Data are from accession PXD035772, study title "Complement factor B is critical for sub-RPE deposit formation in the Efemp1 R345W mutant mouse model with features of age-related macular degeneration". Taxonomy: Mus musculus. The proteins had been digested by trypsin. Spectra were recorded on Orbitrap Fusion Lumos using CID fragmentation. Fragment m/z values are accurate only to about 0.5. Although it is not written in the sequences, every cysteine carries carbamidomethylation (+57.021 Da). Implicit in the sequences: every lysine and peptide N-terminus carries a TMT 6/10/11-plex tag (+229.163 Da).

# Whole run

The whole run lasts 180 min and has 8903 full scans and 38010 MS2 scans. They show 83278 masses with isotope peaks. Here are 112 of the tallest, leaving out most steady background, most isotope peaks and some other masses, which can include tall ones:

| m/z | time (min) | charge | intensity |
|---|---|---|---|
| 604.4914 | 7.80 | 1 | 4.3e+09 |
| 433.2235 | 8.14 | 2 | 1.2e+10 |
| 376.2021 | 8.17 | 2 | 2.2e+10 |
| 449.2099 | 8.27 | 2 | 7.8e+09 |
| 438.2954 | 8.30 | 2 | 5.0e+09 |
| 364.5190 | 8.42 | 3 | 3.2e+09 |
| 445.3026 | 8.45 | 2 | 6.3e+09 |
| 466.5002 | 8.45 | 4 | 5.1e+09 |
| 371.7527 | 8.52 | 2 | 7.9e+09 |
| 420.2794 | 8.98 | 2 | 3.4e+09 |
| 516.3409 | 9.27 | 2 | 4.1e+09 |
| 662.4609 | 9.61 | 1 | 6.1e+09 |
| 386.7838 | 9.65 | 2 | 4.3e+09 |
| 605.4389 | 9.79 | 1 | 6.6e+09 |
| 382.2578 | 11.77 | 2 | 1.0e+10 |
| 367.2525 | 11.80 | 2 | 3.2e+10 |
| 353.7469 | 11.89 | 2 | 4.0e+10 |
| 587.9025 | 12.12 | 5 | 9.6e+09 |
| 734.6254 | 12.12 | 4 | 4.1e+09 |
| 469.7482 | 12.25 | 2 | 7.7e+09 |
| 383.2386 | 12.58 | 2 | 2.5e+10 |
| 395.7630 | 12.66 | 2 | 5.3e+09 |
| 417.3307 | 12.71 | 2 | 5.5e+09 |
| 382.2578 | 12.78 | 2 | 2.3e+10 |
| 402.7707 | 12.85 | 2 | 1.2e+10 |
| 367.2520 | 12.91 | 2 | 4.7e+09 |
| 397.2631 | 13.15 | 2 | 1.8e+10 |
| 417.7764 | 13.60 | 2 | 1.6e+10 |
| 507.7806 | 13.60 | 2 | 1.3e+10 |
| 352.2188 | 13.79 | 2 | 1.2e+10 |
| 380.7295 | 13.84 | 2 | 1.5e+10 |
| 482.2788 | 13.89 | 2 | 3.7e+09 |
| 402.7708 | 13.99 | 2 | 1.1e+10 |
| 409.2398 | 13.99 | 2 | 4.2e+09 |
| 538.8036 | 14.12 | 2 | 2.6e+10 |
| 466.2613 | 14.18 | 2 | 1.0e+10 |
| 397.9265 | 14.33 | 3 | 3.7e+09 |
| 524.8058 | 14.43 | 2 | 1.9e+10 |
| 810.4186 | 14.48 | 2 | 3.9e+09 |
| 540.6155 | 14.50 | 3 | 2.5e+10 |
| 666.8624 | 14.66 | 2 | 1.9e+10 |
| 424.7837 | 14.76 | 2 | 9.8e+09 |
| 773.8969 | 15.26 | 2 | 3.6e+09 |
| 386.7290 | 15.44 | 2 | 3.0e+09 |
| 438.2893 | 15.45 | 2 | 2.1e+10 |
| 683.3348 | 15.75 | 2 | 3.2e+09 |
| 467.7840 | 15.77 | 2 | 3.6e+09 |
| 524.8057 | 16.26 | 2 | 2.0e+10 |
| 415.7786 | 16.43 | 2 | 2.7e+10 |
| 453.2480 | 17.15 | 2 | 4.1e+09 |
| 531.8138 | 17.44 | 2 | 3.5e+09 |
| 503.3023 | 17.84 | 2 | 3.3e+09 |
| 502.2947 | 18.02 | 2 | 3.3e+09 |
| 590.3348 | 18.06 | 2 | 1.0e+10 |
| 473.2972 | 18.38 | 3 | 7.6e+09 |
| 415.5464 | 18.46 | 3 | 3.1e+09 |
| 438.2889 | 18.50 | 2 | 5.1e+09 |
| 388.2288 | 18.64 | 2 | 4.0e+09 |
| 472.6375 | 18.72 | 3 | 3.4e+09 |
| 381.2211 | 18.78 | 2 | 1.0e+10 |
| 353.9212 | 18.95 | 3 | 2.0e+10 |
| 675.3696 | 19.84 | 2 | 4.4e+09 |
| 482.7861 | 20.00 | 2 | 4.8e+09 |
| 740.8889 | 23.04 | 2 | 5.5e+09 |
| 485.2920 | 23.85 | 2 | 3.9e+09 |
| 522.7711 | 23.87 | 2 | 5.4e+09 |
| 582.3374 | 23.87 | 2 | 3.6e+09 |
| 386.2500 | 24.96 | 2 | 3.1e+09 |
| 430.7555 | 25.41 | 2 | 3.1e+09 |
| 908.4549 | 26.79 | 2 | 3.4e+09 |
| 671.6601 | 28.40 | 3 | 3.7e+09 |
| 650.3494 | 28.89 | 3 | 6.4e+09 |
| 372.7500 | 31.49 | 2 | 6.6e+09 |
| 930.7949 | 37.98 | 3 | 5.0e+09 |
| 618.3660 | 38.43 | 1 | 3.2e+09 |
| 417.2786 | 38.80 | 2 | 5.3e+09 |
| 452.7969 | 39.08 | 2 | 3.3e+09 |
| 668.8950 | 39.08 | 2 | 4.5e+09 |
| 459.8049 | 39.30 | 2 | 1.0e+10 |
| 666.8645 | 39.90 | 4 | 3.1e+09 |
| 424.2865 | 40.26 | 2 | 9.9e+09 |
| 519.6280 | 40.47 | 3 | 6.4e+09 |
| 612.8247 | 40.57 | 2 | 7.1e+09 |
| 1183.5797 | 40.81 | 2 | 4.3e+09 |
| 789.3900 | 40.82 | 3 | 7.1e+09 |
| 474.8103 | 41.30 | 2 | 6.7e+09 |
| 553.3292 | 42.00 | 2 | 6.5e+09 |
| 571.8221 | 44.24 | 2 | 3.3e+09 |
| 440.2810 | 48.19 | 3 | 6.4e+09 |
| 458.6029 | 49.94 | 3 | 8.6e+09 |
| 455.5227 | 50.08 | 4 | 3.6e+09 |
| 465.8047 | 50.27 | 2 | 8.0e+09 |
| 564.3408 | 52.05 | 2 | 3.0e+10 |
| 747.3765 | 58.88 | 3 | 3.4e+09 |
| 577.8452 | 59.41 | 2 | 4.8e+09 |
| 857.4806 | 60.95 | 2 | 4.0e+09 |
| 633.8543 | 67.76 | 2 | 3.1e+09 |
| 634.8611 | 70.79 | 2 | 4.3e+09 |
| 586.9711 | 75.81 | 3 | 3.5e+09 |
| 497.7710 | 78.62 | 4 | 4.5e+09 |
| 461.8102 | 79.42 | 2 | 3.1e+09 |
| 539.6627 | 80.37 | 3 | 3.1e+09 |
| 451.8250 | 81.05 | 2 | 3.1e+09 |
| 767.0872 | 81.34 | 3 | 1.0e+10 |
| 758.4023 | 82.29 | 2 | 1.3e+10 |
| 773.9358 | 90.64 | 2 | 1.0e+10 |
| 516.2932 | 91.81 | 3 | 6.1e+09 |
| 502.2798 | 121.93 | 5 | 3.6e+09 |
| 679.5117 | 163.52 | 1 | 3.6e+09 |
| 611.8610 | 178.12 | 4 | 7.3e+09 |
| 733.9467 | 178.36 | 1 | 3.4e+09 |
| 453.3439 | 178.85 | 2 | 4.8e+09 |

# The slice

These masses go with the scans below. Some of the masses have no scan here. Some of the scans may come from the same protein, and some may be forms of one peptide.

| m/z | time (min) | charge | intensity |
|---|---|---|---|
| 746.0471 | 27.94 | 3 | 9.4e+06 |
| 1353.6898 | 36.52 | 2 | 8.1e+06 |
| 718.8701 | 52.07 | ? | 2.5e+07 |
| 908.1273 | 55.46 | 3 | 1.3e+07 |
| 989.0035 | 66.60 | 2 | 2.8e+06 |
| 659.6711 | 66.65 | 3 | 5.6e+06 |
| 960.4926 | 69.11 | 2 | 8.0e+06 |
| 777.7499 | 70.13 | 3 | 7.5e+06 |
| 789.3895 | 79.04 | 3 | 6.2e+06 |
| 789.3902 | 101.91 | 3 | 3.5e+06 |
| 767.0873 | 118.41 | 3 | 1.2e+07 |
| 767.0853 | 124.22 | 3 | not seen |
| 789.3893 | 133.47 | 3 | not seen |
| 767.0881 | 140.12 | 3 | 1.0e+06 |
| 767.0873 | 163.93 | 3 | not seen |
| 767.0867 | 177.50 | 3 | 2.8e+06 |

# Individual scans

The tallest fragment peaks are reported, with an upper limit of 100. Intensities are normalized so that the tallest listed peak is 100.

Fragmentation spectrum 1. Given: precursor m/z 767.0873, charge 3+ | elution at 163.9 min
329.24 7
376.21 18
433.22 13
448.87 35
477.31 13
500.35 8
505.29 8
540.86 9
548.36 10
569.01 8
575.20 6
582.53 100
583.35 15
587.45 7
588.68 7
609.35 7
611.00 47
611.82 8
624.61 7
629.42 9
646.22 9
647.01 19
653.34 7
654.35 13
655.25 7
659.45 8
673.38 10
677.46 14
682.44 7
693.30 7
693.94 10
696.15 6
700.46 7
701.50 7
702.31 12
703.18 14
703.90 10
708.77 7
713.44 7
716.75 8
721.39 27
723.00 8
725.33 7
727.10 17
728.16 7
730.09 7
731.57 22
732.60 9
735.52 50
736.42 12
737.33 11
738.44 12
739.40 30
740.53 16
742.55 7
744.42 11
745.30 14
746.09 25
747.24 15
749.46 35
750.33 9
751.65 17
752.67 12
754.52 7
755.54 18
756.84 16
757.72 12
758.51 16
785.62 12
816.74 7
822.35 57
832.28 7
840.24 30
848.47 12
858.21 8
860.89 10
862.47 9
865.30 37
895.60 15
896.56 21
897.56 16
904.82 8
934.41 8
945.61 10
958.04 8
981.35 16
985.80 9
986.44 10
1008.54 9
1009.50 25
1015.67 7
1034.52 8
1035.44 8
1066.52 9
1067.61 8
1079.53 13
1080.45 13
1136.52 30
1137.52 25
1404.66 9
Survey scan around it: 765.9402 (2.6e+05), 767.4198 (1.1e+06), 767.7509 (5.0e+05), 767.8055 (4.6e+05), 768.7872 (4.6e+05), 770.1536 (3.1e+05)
Top candidate: VGPP[+15.9949]GPSGNAGPP[+15.9949]GPP[+15.9949]GPVGK, probability 60% or VGPP[+15.9949]GPSGNAGPP[+15.9949]GP[+15.9949]PGPVGK, probability 10%
The site of the modification is ambiguous.
From: Collagen alpha-1(I) chain (Col1a1, P11087), if the peptide is right
Explained peaks for the leading candidate:
329.24	b_1
376.21	y_1
433.22	y_2
448.87	y_7^2
477.31	y_8^2
569.01	b_11^2
582.53	y_10^2
611.00	y_11^2
629.42	y_4
646.22	y_12^2
653.34	b_5
693.30	b_14-H2O^2
702.31	b_14^2
896.56	y_7
897.56	y_7 13C
986.44	y_20^2
1008.54	b_9
1066.52	y_9
1079.53	b_10
1136.52	b_11
1137.52	b_11 13C

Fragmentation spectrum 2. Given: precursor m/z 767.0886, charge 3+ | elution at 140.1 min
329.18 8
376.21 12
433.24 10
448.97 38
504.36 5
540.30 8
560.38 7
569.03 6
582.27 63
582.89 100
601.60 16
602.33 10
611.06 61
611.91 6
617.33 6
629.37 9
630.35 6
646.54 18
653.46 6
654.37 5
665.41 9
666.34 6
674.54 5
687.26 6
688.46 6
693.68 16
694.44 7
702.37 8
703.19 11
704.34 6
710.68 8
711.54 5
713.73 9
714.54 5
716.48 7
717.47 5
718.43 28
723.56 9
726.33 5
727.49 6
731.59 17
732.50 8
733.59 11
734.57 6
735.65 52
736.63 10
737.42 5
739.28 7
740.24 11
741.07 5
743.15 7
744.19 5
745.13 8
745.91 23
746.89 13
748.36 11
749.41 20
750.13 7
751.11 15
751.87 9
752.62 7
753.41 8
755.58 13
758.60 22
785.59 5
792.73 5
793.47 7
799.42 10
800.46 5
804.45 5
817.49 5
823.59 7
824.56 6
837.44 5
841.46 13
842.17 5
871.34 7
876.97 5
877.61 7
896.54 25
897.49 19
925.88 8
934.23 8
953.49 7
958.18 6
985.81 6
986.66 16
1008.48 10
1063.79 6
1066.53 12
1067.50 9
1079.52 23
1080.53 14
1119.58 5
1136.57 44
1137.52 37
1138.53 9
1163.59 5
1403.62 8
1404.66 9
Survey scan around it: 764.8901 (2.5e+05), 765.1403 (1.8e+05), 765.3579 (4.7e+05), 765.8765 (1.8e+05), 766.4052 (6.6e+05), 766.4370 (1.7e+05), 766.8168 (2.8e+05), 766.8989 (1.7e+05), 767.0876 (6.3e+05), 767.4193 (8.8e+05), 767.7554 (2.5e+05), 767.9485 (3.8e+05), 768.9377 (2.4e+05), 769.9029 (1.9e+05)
Top candidate: unidentified

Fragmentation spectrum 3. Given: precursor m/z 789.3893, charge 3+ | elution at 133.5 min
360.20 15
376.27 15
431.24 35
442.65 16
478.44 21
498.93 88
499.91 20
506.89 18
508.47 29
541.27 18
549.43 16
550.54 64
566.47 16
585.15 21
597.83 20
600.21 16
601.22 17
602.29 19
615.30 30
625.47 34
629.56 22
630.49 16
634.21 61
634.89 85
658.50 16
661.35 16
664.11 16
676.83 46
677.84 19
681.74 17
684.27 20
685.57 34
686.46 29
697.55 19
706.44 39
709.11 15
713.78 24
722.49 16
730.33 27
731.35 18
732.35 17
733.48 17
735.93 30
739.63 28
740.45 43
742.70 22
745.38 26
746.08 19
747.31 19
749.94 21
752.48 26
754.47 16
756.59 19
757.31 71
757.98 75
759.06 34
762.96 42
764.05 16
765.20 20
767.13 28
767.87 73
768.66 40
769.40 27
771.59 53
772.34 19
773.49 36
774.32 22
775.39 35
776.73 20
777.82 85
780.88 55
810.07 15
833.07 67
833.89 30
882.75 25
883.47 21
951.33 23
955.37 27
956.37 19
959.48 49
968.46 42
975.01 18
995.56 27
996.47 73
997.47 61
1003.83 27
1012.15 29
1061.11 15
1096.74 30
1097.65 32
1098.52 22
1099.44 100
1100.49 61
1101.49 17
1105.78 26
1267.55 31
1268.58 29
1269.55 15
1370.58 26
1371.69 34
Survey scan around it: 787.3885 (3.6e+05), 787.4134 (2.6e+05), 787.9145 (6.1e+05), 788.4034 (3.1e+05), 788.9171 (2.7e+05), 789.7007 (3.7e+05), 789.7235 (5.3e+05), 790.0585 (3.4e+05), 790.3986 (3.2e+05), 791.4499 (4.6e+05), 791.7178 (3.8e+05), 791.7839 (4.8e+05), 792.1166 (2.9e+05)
Top candidate: GSP[+15.9949]GADGPAGSP[+15.9949]GTPGP[+15.9949]QGIAGQR, probability 20% or GSP[+15.9949]GADGPAGSP[+15.9949]GTP[+15.9949]GPQGIAGQR, probability 20%
The site of the modification is ambiguous.
From: Collagen alpha-1(I) chain (Col1a1, P11087), if the peptide is right
Explained peaks for the leading candidate:
360.20	y_3
431.24	y_4
498.93	y_10^2
549.43	y_11^2
601.22	y_6
615.30	b_5
634.21	y_13^2
676.83	b_14-H2O^2
706.44	y_15^2
730.33	b_6
762.96	b_16^2
769.40	b_7-H2O
883.47	b_18^2
955.37	b_9
956.37	b_9 13C
959.48	b_20-H2O^2
968.46	b_20^2
996.47	y_10
1096.74	b_23^2
1097.65	y_11
1098.52	y_11 13C
1099.44	b_11
1100.49	b_11 13C
1267.55	y_13
1268.58	y_13 13C
1370.58	b_14

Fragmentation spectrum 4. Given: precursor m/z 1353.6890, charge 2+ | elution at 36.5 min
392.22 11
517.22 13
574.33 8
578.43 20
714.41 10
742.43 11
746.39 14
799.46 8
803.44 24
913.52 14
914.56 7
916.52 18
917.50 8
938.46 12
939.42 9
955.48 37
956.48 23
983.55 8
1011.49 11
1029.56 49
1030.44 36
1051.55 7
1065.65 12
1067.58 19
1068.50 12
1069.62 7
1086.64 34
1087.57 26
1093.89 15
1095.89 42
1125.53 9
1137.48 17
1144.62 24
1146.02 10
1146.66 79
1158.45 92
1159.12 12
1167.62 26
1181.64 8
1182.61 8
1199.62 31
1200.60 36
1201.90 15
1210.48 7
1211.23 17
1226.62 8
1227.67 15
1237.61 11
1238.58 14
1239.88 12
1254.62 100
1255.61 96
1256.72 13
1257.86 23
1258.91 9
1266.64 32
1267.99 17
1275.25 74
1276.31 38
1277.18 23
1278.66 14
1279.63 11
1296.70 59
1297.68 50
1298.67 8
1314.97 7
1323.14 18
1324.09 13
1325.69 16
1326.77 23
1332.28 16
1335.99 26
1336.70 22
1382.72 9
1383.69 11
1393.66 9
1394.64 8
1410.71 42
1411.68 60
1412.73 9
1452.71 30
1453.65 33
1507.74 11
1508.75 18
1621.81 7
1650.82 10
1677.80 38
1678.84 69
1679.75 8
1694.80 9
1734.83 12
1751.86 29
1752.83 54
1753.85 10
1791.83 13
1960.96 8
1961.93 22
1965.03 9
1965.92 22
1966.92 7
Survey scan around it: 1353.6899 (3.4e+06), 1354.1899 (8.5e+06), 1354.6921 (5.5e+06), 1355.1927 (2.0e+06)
Top candidate: not identified

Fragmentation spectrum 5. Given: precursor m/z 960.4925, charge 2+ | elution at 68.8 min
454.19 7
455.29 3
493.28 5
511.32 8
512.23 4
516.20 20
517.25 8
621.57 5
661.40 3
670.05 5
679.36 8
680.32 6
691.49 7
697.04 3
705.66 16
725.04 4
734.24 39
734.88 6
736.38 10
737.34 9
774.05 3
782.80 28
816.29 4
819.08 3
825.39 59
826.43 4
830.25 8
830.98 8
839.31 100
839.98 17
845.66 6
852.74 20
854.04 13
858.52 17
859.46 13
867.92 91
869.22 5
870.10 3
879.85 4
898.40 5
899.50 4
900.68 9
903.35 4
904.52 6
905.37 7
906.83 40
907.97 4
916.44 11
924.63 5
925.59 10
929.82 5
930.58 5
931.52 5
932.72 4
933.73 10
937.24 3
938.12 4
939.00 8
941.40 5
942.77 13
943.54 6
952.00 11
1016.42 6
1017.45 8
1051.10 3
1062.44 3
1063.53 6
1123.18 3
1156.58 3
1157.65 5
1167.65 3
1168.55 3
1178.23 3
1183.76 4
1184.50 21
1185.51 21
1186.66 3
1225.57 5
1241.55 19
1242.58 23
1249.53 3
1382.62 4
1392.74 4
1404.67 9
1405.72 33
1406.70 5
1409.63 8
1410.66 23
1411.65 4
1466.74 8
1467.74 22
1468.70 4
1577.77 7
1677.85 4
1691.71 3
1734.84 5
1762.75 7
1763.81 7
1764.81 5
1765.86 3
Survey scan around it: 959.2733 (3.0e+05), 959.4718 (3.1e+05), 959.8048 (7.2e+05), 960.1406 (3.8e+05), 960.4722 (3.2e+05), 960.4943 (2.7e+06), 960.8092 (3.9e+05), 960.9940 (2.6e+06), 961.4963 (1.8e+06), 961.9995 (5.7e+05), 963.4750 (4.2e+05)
Top candidate: NGDRGETGPAGPAGPIGPA, probability 99%
From: Collagen alpha-1(I) chain (Col1a1, P11087)
Explained peaks:
454.19	y_5
493.28	y_6-H2O
511.32	y_6
516.20	b_3
517.25	b_3 13C
679.36	y_8
734.24	b_14^2
736.38	y_9
839.31	b_16^2
858.52	b_6
867.92	b_17^2
904.52	y_11
941.40	b_7-H2O
1016.42	b_8
1062.44	y_13
1156.58	a_10
1184.50	b_10
1241.55	b_11
1404.67	y_16
1409.63	b_13
1466.74	b_14

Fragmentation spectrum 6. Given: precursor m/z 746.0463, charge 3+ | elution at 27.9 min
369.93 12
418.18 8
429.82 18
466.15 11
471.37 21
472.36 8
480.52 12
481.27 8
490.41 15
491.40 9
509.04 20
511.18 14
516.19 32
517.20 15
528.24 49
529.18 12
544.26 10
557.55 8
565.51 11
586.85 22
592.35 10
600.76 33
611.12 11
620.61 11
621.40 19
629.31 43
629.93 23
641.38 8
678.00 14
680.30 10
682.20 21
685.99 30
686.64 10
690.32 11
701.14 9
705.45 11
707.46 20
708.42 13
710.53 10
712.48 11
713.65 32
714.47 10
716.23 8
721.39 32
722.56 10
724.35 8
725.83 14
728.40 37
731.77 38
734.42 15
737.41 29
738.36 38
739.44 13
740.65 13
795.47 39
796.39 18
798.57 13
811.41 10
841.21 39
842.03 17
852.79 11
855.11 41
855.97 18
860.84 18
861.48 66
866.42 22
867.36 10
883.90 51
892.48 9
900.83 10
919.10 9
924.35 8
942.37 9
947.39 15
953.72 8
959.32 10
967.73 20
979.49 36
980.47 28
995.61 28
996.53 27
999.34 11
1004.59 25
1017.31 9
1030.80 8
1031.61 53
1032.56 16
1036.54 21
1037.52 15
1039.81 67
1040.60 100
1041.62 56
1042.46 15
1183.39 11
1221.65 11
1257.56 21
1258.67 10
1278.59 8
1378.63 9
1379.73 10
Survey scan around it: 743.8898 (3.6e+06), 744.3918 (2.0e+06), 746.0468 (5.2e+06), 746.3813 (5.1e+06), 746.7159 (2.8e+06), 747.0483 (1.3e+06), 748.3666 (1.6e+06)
Top candidate: NGDRGETGP[+15.9949]AGP[+15.9949]AGPIGPAGAR, probability 70%
From: Collagen alpha-1(I) chain (Col1a1, P11087), if the peptide is right
Explained peaks:
429.82	b_6^2
471.37	y_5 or b_7-H2O^2
490.41	y_11^2
511.18	y_6-NH3
516.19	b_3
528.24	y_6
529.18	y_6 13C
600.76	b_10^2
629.31	b_11^2
641.38	y_7
685.99	b_12^2
690.32	y_16^2
721.39	b_13^2
738.36	y_8
739.44	y_8 13C
795.47	y_9
796.39	y_9 13C
798.57	b_15^2
855.11	b_16^2
860.84	y_19^2
866.42	y_10
867.36	y_10 13C
883.90	b_17^2
942.37	b_7-NH3
947.39	y_21^2
967.73	b_19^2
979.49	y_11
980.47	y_11 13C
1031.61	b_21^2
1036.54	y_12
1037.52	y_12 13C
1257.56	b_11
1258.67	b_11 13C
1378.63	y_16

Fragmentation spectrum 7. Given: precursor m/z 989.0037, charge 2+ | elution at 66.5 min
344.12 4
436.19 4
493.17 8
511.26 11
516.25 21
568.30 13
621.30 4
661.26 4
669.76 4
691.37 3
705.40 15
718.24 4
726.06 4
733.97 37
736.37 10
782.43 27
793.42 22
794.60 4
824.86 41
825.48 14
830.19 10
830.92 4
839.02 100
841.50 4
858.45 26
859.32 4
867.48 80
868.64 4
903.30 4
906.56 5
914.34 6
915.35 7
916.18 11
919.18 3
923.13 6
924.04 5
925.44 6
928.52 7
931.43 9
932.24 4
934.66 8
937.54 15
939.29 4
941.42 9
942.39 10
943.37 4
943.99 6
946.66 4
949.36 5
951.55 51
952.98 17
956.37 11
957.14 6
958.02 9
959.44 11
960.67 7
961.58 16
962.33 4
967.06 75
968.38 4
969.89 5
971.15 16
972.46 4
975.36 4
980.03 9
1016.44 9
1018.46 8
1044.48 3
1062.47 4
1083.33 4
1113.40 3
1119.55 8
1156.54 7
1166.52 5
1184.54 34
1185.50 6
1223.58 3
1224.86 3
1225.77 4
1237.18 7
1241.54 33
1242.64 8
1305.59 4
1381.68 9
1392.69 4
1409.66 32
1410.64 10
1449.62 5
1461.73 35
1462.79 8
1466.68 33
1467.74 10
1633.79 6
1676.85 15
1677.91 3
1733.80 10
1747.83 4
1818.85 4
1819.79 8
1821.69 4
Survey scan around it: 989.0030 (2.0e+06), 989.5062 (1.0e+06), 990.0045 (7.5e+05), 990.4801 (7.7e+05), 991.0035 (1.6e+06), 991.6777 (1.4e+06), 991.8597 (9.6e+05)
Compared with scan 5, the neutral mass is about 57.02 Da heavier. Recurring here: that scan's b_8, b_10, b_11, b_13, b_14, b_14^2, b_16^2 and b_17^2. Shifted by that mass: that scan's y_5 to 511.26 (y_6 here), y_6 to 568.30 (y_7 here), y_8 to 736.37 (y_9 here), y_9 to 793.42 (y_10 here), y_11 to 961.58 (y_12 here).
Top candidate: NGDRGETGPAGPAGPIGPAG, probability 99%
From: Collagen alpha-1(I) chain (Col1a1, P11087)
Explained peaks:
344.12	b_1
493.17	y_6-H2O
511.26	y_6
516.25	b_3
568.30	y_7
705.40	b_13^2
733.97	b_14^2
736.37	y_9
782.43	b_15^2
793.42	y_10
794.60	y_10 13C
839.02	b_16^2
841.50	b_6-NH3
858.45	b_6
859.32	b_6 13C
867.48	b_17^2
916.18	b_18^2
931.43	a_7
941.42	b_7-H2O
942.39	b_7-NH3
943.37	b_7-NH3 13C
951.55	b_19^2
959.44	b_7
961.58	y_12
980.03	p-H2O^2
1016.44	b_8
1018.46	y_13
1113.40	b_9
1119.55	y_14
1156.54	a_10
1166.52	b_10-H2O
1184.54	b_10
1185.50	b_10 13C
1223.58	b_11-H2O
1241.54	b_11
1242.64	b_11 13C
1305.59	y_16
1381.68	a_13
1392.69	b_13-NH3
1409.66	b_13
1410.64	b_13 13C
1449.62	b_14-NH3
1461.73	y_17
1462.79	y_17 13C
1466.68	b_14
1467.74	b_14 13C
1633.79	y_19
1676.85	b_16
1677.91	b_16 13C
1733.80	b_17

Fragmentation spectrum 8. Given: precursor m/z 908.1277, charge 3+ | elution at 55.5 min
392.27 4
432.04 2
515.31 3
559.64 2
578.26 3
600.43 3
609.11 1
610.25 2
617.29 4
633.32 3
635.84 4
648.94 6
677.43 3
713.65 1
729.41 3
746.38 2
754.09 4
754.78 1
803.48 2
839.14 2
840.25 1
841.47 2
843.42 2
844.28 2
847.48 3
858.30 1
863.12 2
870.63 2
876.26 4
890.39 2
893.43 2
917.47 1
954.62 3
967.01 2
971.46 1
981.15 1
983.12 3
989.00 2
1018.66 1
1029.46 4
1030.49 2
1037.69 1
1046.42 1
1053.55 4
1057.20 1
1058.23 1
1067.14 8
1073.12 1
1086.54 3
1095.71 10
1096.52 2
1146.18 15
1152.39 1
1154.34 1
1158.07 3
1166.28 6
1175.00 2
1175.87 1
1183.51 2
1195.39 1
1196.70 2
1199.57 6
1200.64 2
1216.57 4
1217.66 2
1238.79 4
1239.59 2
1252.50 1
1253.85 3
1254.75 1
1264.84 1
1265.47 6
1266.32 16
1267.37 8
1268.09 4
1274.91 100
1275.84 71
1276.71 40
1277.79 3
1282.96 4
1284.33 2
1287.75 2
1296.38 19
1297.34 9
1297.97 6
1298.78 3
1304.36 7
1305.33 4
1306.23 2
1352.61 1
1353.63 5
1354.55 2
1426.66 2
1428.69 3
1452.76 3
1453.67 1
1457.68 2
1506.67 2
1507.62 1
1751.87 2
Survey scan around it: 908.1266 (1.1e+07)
Top candidate: not identified

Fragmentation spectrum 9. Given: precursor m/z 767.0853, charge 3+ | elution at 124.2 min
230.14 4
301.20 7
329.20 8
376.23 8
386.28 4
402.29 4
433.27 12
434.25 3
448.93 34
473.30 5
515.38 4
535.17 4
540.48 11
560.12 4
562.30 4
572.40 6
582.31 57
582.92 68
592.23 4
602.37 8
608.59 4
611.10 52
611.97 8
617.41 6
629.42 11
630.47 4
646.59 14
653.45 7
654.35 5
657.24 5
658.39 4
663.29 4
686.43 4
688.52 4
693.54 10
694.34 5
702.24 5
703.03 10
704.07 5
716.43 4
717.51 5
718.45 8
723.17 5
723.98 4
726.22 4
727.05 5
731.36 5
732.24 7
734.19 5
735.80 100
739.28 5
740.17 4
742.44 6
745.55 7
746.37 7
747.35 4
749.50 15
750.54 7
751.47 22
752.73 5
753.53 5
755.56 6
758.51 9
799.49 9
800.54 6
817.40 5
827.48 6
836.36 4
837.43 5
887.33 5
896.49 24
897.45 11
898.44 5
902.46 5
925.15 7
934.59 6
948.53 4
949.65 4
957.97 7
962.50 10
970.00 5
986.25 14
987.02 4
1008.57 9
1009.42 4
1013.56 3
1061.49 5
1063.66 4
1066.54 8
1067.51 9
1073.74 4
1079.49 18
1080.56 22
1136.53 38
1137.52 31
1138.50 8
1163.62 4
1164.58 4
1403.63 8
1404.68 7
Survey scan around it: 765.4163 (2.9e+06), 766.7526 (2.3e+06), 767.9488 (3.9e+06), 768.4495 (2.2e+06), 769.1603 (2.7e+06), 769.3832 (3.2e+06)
Top candidate: VGPP[+15.9949]GPSGNAGPP[+15.9949]GPP[+15.9949]GPVGK, probability 70%
From: Collagen alpha-1(I) chain (Col1a1, P11087), if the peptide is right
Explained peaks:
301.20	a_1
329.20	b_1
376.23	y_1
386.28	b_2
433.27	y_2
434.25	y_2 13C
448.93	y_7^2
540.48	b_10^2
582.31	y_10^2
611.10	y_11^2
629.42	y_4
630.47	y_4 13C
646.59	y_12^2
653.45	b_5
686.43	y_5
693.54	b_14-H2O^2
799.49	y_6
800.54	y_6 13C
837.43	b_7
896.49	y_7
897.45	y_7 13C
962.50	b_20^2
986.25	y_20^2
1008.57	b_9
1009.42	b_9 13C
1061.49	b_10-H2O
1066.54	y_9
1079.49	b_10
1136.53	b_11
1137.52	b_11 13C
1163.62	y_10
1164.58	y_10 13C
1403.63	b_14
1404.68	b_14 13C

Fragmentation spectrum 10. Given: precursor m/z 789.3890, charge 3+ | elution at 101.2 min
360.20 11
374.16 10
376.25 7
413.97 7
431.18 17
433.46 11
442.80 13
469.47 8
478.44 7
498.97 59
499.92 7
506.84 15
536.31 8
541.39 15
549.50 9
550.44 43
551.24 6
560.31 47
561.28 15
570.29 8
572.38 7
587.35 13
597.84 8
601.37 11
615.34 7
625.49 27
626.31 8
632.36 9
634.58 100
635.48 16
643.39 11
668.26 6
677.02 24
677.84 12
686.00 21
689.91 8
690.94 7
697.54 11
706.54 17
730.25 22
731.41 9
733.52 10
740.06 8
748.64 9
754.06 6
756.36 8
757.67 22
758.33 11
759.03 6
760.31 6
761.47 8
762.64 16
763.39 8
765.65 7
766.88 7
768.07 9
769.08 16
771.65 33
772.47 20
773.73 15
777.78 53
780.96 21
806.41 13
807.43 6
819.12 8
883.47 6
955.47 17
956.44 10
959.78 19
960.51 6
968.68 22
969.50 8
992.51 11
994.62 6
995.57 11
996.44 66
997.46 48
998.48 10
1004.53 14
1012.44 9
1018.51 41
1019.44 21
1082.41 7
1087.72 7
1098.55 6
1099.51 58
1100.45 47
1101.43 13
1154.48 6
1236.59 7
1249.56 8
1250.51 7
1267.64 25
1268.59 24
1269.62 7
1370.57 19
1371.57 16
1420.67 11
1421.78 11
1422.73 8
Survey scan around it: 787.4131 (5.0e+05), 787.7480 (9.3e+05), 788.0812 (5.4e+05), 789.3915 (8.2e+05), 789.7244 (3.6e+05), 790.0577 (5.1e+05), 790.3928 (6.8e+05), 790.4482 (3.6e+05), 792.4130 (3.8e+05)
Top candidate: GSP[+15.9949]GADGPAGSP[+15.9949]GTP[+15.9949]GPQGIAGQR, probability 65% or GSP[+15.9949]GADGPAGSP[+15.9949]GTPGP[+15.9949]QGIAGQR, probability 10%
The site of the modification is ambiguous.
From: Collagen alpha-1(I) chain (Col1a1, P11087), if the peptide is right
Explained peaks for the leading candidate:
360.20	y_3
374.16	b_2
431.18	y_4
498.97	y_10^2
550.44	b_11^2
597.84	b_12-H2O^2
601.37	y_6
615.34	b_5
634.58	y_13^2
686.00	b_14^2
706.54	y_15^2
730.25	b_6
731.41	b_6 13C
955.47	b_9
956.44	b_9 13C
968.68	b_20^2
996.44	y_10
997.46	y_10 13C
1012.44	b_10
1099.51	b_11
1100.45	b_11 13C
1154.48	y_12
1249.56	y_13-H2O
1267.64	y_13
1268.59	y_13 13C
1370.57	b_14
1371.57	b_14 13C

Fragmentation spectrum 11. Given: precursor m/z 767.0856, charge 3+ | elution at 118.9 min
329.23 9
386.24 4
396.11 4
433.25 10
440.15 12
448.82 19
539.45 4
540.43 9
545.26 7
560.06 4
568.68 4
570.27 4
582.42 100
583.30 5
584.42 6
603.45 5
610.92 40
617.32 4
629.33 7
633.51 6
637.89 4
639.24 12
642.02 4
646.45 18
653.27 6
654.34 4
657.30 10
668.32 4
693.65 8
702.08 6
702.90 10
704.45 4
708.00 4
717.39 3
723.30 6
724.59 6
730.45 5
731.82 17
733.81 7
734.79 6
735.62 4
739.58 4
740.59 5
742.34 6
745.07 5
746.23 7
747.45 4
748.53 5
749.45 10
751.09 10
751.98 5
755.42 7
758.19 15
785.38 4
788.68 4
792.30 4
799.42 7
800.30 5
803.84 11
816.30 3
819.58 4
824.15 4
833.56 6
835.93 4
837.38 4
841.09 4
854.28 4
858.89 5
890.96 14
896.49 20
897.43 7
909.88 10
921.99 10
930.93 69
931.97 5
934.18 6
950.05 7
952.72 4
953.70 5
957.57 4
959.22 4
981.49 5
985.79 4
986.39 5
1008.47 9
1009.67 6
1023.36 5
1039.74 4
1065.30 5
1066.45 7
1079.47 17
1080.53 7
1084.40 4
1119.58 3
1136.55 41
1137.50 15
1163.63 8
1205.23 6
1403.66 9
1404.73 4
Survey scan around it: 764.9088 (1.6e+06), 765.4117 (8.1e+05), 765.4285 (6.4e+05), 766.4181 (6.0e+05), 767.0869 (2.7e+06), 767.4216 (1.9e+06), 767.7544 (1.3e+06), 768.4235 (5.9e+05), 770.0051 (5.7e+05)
Top candidate: VGPP[+15.9949]GPSGNAGPP[+15.9949]GPP[+15.9949]GPVGK, probability 70%
From: Collagen alpha-1(I) chain (Col1a1, P11087), if the peptide is right
Explained peaks:
329.23	b_1
386.24	b_2
433.25	y_2
448.82	y_7^2
540.43	b_10^2
582.42	y_10^2
610.92	y_11^2
617.32	b_12^2
629.33	y_4
646.45	y_12^2
653.27	b_5
731.82	y_14^2
751.09	b_15^2
799.42	y_6
837.38	b_7
896.49	y_7
897.43	y_7 13C
957.57	y_19^2
1008.47	b_9
1009.67	b_9 13C
1079.47	b_10
1080.53	b_10 13C
1136.55	b_11
1137.50	b_11 13C
1163.63	y_10
1403.66	b_14
1404.73	b_14 13C

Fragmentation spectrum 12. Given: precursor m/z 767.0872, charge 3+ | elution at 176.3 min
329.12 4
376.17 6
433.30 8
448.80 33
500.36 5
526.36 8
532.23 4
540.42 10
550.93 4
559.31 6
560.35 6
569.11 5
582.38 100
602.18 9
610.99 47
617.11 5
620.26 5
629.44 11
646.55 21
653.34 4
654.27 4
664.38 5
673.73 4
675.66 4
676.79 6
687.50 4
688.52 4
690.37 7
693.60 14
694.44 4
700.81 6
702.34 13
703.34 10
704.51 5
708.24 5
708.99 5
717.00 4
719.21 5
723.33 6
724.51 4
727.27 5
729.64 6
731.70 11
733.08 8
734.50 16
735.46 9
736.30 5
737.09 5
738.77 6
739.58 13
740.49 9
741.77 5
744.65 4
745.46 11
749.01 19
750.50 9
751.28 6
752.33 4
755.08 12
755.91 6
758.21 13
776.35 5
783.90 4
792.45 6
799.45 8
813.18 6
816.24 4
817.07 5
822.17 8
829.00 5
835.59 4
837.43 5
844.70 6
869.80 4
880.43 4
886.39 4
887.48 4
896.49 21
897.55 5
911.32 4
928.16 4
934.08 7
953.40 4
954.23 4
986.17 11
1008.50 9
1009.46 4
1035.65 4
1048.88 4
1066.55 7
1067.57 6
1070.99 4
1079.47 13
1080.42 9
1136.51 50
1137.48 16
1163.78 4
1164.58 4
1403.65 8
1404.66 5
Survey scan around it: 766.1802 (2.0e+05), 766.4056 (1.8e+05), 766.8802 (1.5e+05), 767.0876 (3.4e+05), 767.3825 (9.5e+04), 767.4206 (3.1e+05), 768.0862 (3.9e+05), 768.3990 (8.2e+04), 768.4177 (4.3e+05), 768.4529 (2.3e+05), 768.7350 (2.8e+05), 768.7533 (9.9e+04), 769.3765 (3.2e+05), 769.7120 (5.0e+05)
Top candidate: VGPP[+15.9949]GPSGNAGPP[+15.9949]GPP[+15.9949]GPVGK, probability 65%
From: Collagen alpha-1(I) chain (Col1a1, P11087), if the peptide is right
Explained peaks:
329.12	b_1
376.17	y_1
433.30	y_2
448.80	y_7^2
532.23	y_3
540.42	b_10^2
582.38	y_10^2
610.99	y_11^2
629.44	y_4
646.55	y_12^2
653.34	b_5
693.60	b_14-H2O^2
702.34	b_14^2
731.70	y_14^2
750.50	b_6
799.45	y_6
837.43	b_7
896.49	y_7
897.55	y_7 13C
986.17	y_20^2
1008.50	b_9
1009.46	b_9 13C
1066.55	y_9
1079.47	b_10
1080.42	b_10 13C
1136.51	b_11
1137.48	b_11 13C
1403.65	b_14
1404.66	b_14 13C

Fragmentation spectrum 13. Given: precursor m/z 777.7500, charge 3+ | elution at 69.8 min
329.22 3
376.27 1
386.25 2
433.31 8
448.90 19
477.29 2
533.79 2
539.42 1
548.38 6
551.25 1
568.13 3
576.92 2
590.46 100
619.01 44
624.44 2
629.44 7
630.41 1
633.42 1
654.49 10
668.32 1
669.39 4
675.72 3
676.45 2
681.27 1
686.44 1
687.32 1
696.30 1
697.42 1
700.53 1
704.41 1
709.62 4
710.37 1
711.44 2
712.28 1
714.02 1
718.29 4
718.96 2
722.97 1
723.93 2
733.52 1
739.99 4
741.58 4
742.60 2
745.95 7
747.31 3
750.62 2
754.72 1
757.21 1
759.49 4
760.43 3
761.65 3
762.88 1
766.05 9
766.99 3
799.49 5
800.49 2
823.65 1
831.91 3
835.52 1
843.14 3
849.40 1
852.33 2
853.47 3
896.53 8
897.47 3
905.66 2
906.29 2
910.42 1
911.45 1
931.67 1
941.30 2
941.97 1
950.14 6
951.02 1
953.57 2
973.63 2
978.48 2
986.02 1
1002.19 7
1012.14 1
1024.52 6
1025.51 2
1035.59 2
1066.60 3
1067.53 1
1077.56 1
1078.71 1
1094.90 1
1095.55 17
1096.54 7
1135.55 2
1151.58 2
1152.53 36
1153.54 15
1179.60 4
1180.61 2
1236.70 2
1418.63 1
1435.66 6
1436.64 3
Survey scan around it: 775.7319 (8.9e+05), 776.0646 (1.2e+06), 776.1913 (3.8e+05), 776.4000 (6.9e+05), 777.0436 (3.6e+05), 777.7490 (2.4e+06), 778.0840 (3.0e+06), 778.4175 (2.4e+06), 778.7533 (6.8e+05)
Top candidate: VGP[+15.9949]P[+15.9949]GPSGNAGP[+15.9949]P[+15.9949]GPP[+15.9949]GPVGK, probability 65% or VGPP[+15.9949]GP[+15.9949]SGNAGP[+15.9949]P[+15.9949]GPP[+15.9949]GPVGK, probability 10%
The site of the modification is ambiguous.
From: Collagen alpha-1(I) chain (Col1a1, P11087), if the peptide is right
Explained peaks for the leading candidate:
329.22	b_1
386.25	b_2
433.31	y_2
448.90	y_7^2
548.38	b_10^2
576.92	b_11^2
590.46	y_10^2
619.01	y_11^2
624.44	b_12-H2O^2
629.44	y_4
630.41	y_4 13C
654.49	y_12^2
718.29	b_14^2
739.99	y_14^2
799.49	y_6
800.49	y_6 13C
831.91	y_16^2
853.47	b_7
896.53	y_7
897.47	y_7 13C
950.14	b_19^2
973.63	y_19^2
1002.19	y_20^2
1024.52	b_9
1025.51	b_9 13C
1066.60	y_9
1067.53	y_9 13C
1095.55	b_10
1096.54	b_10 13C
1152.53	b_11
1153.54	b_11 13C
1179.60	y_10
1180.61	y_10 13C
1236.70	y_11
1435.66	b_14
1436.64	b_14 13C

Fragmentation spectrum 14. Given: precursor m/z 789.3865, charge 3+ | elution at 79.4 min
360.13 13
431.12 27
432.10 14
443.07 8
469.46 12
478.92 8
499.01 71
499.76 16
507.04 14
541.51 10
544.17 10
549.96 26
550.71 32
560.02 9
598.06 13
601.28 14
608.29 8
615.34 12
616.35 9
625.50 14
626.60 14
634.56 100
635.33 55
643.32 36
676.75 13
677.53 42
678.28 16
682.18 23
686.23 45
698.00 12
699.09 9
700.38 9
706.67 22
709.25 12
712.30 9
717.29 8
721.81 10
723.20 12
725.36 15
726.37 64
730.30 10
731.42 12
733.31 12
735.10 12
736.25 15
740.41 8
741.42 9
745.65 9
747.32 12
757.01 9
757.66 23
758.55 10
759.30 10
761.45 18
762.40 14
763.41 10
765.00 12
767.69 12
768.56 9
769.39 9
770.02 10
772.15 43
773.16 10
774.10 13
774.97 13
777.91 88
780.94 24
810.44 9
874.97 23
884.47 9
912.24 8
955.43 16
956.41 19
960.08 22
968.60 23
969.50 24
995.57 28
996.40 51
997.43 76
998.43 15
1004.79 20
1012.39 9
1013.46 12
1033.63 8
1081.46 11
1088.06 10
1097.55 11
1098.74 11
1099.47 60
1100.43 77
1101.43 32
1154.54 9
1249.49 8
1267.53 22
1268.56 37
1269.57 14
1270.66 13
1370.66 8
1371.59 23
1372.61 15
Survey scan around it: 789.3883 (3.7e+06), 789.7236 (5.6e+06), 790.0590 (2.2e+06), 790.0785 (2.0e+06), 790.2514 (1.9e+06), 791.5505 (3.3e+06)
Top candidate: GSP[+15.9949]GADGPAGSP[+15.9949]GTP[+15.9949]GPQGIAGQR, probability 65% or GSP[+15.9949]GADGPAGSP[+15.9949]GTPGP[+15.9949]QGIAGQR, probability 10%
The site of the modification is ambiguous.
From: Collagen alpha-1(I) chain (Col1a1, P11087), if the peptide is right
Explained peaks for the leading candidate:
360.13	y_3
431.12	y_4
499.01	y_10^2
544.17	y_5 or b_4
601.28	y_6
615.34	b_5
634.56	y_13^2
677.53	y_14^2
686.23	b_14^2
712.30	b_6-H2O or y_7-NH3
730.30	b_6
884.47	b_8
955.43	b_9
968.60	b_20^2
996.40	y_10
997.43	y_22^2
1012.39	b_10
1081.46	b_11-H2O
1097.55	y_11
1099.47	b_11
1154.54	y_12
1267.53	y_13
1370.66	b_14

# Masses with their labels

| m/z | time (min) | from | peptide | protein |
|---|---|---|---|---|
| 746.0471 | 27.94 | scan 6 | NGDRGETGP[+15.9949]AGP[+15.9949]AGPIGPAGAR (uncertain) | Col1a1, if the peptide is right |
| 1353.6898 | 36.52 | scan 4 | not assigned | - |
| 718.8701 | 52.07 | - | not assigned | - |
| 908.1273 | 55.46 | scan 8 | not assigned | - |
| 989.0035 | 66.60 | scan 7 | NGDRGETGPAGPAGPIGPAG | Col1a1 |
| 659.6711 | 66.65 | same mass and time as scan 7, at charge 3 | NGDRGETGPAGPAGPIGPAG | Col1a1 |
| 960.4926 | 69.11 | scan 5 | NGDRGETGPAGPAGPIGPA | Col1a1 |
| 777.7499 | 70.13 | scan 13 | VGP[+15.9949]P[+15.9949]GPSGNAGP[+15.9949]P[+15.9949]GPP[+15.9949]GPVGK (uncertain) | Col1a1, if the peptide is right |
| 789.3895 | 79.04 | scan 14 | GSP[+15.9949]GADGPAGSP[+15.9949]GTP[+15.9949]GPQGIAGQR (uncertain) | Col1a1, if the peptide is right |
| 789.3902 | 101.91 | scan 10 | GSP[+15.9949]GADGPAGSP[+15.9949]GTP[+15.9949]GPQGIAGQR (uncertain) | Col1a1, if the peptide is right |
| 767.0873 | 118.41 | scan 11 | VGPP[+15.9949]GPSGNAGPP[+15.9949]GPP[+15.9949]GPVGK (uncertain) | Col1a1, if the peptide is right |
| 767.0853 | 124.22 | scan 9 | VGPP[+15.9949]GPSGNAGPP[+15.9949]GPP[+15.9949]GPVGK (uncertain) | Col1a1, if the peptide is right |
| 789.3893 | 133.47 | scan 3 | GSP[+15.9949]GADGPAGSP[+15.9949]GTPGP[+15.9949]QGIAGQR (only a guess) | Col1a1, if the peptide is right |
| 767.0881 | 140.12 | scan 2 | not assigned | - |
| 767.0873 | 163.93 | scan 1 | VGPP[+15.9949]GPSGNAGPP[+15.9949]GPP[+15.9949]GPVGK (uncertain) | Col1a1, if the peptide is right |
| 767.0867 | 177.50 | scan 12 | VGPP[+15.9949]GPSGNAGPP[+15.9949]GPP[+15.9949]GPVGK (uncertain) | Col1a1, if the peptide is right |

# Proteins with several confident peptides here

- Scans 5 and 7: 2 peptides of Collagen alpha-1(I) chain (Col1a1, P11087). These scans cover residues 1052-1071 of its 1453 residues. Scans 1, 3, 6, 9, 10, 11, 12, 13 and 14 may belong here too.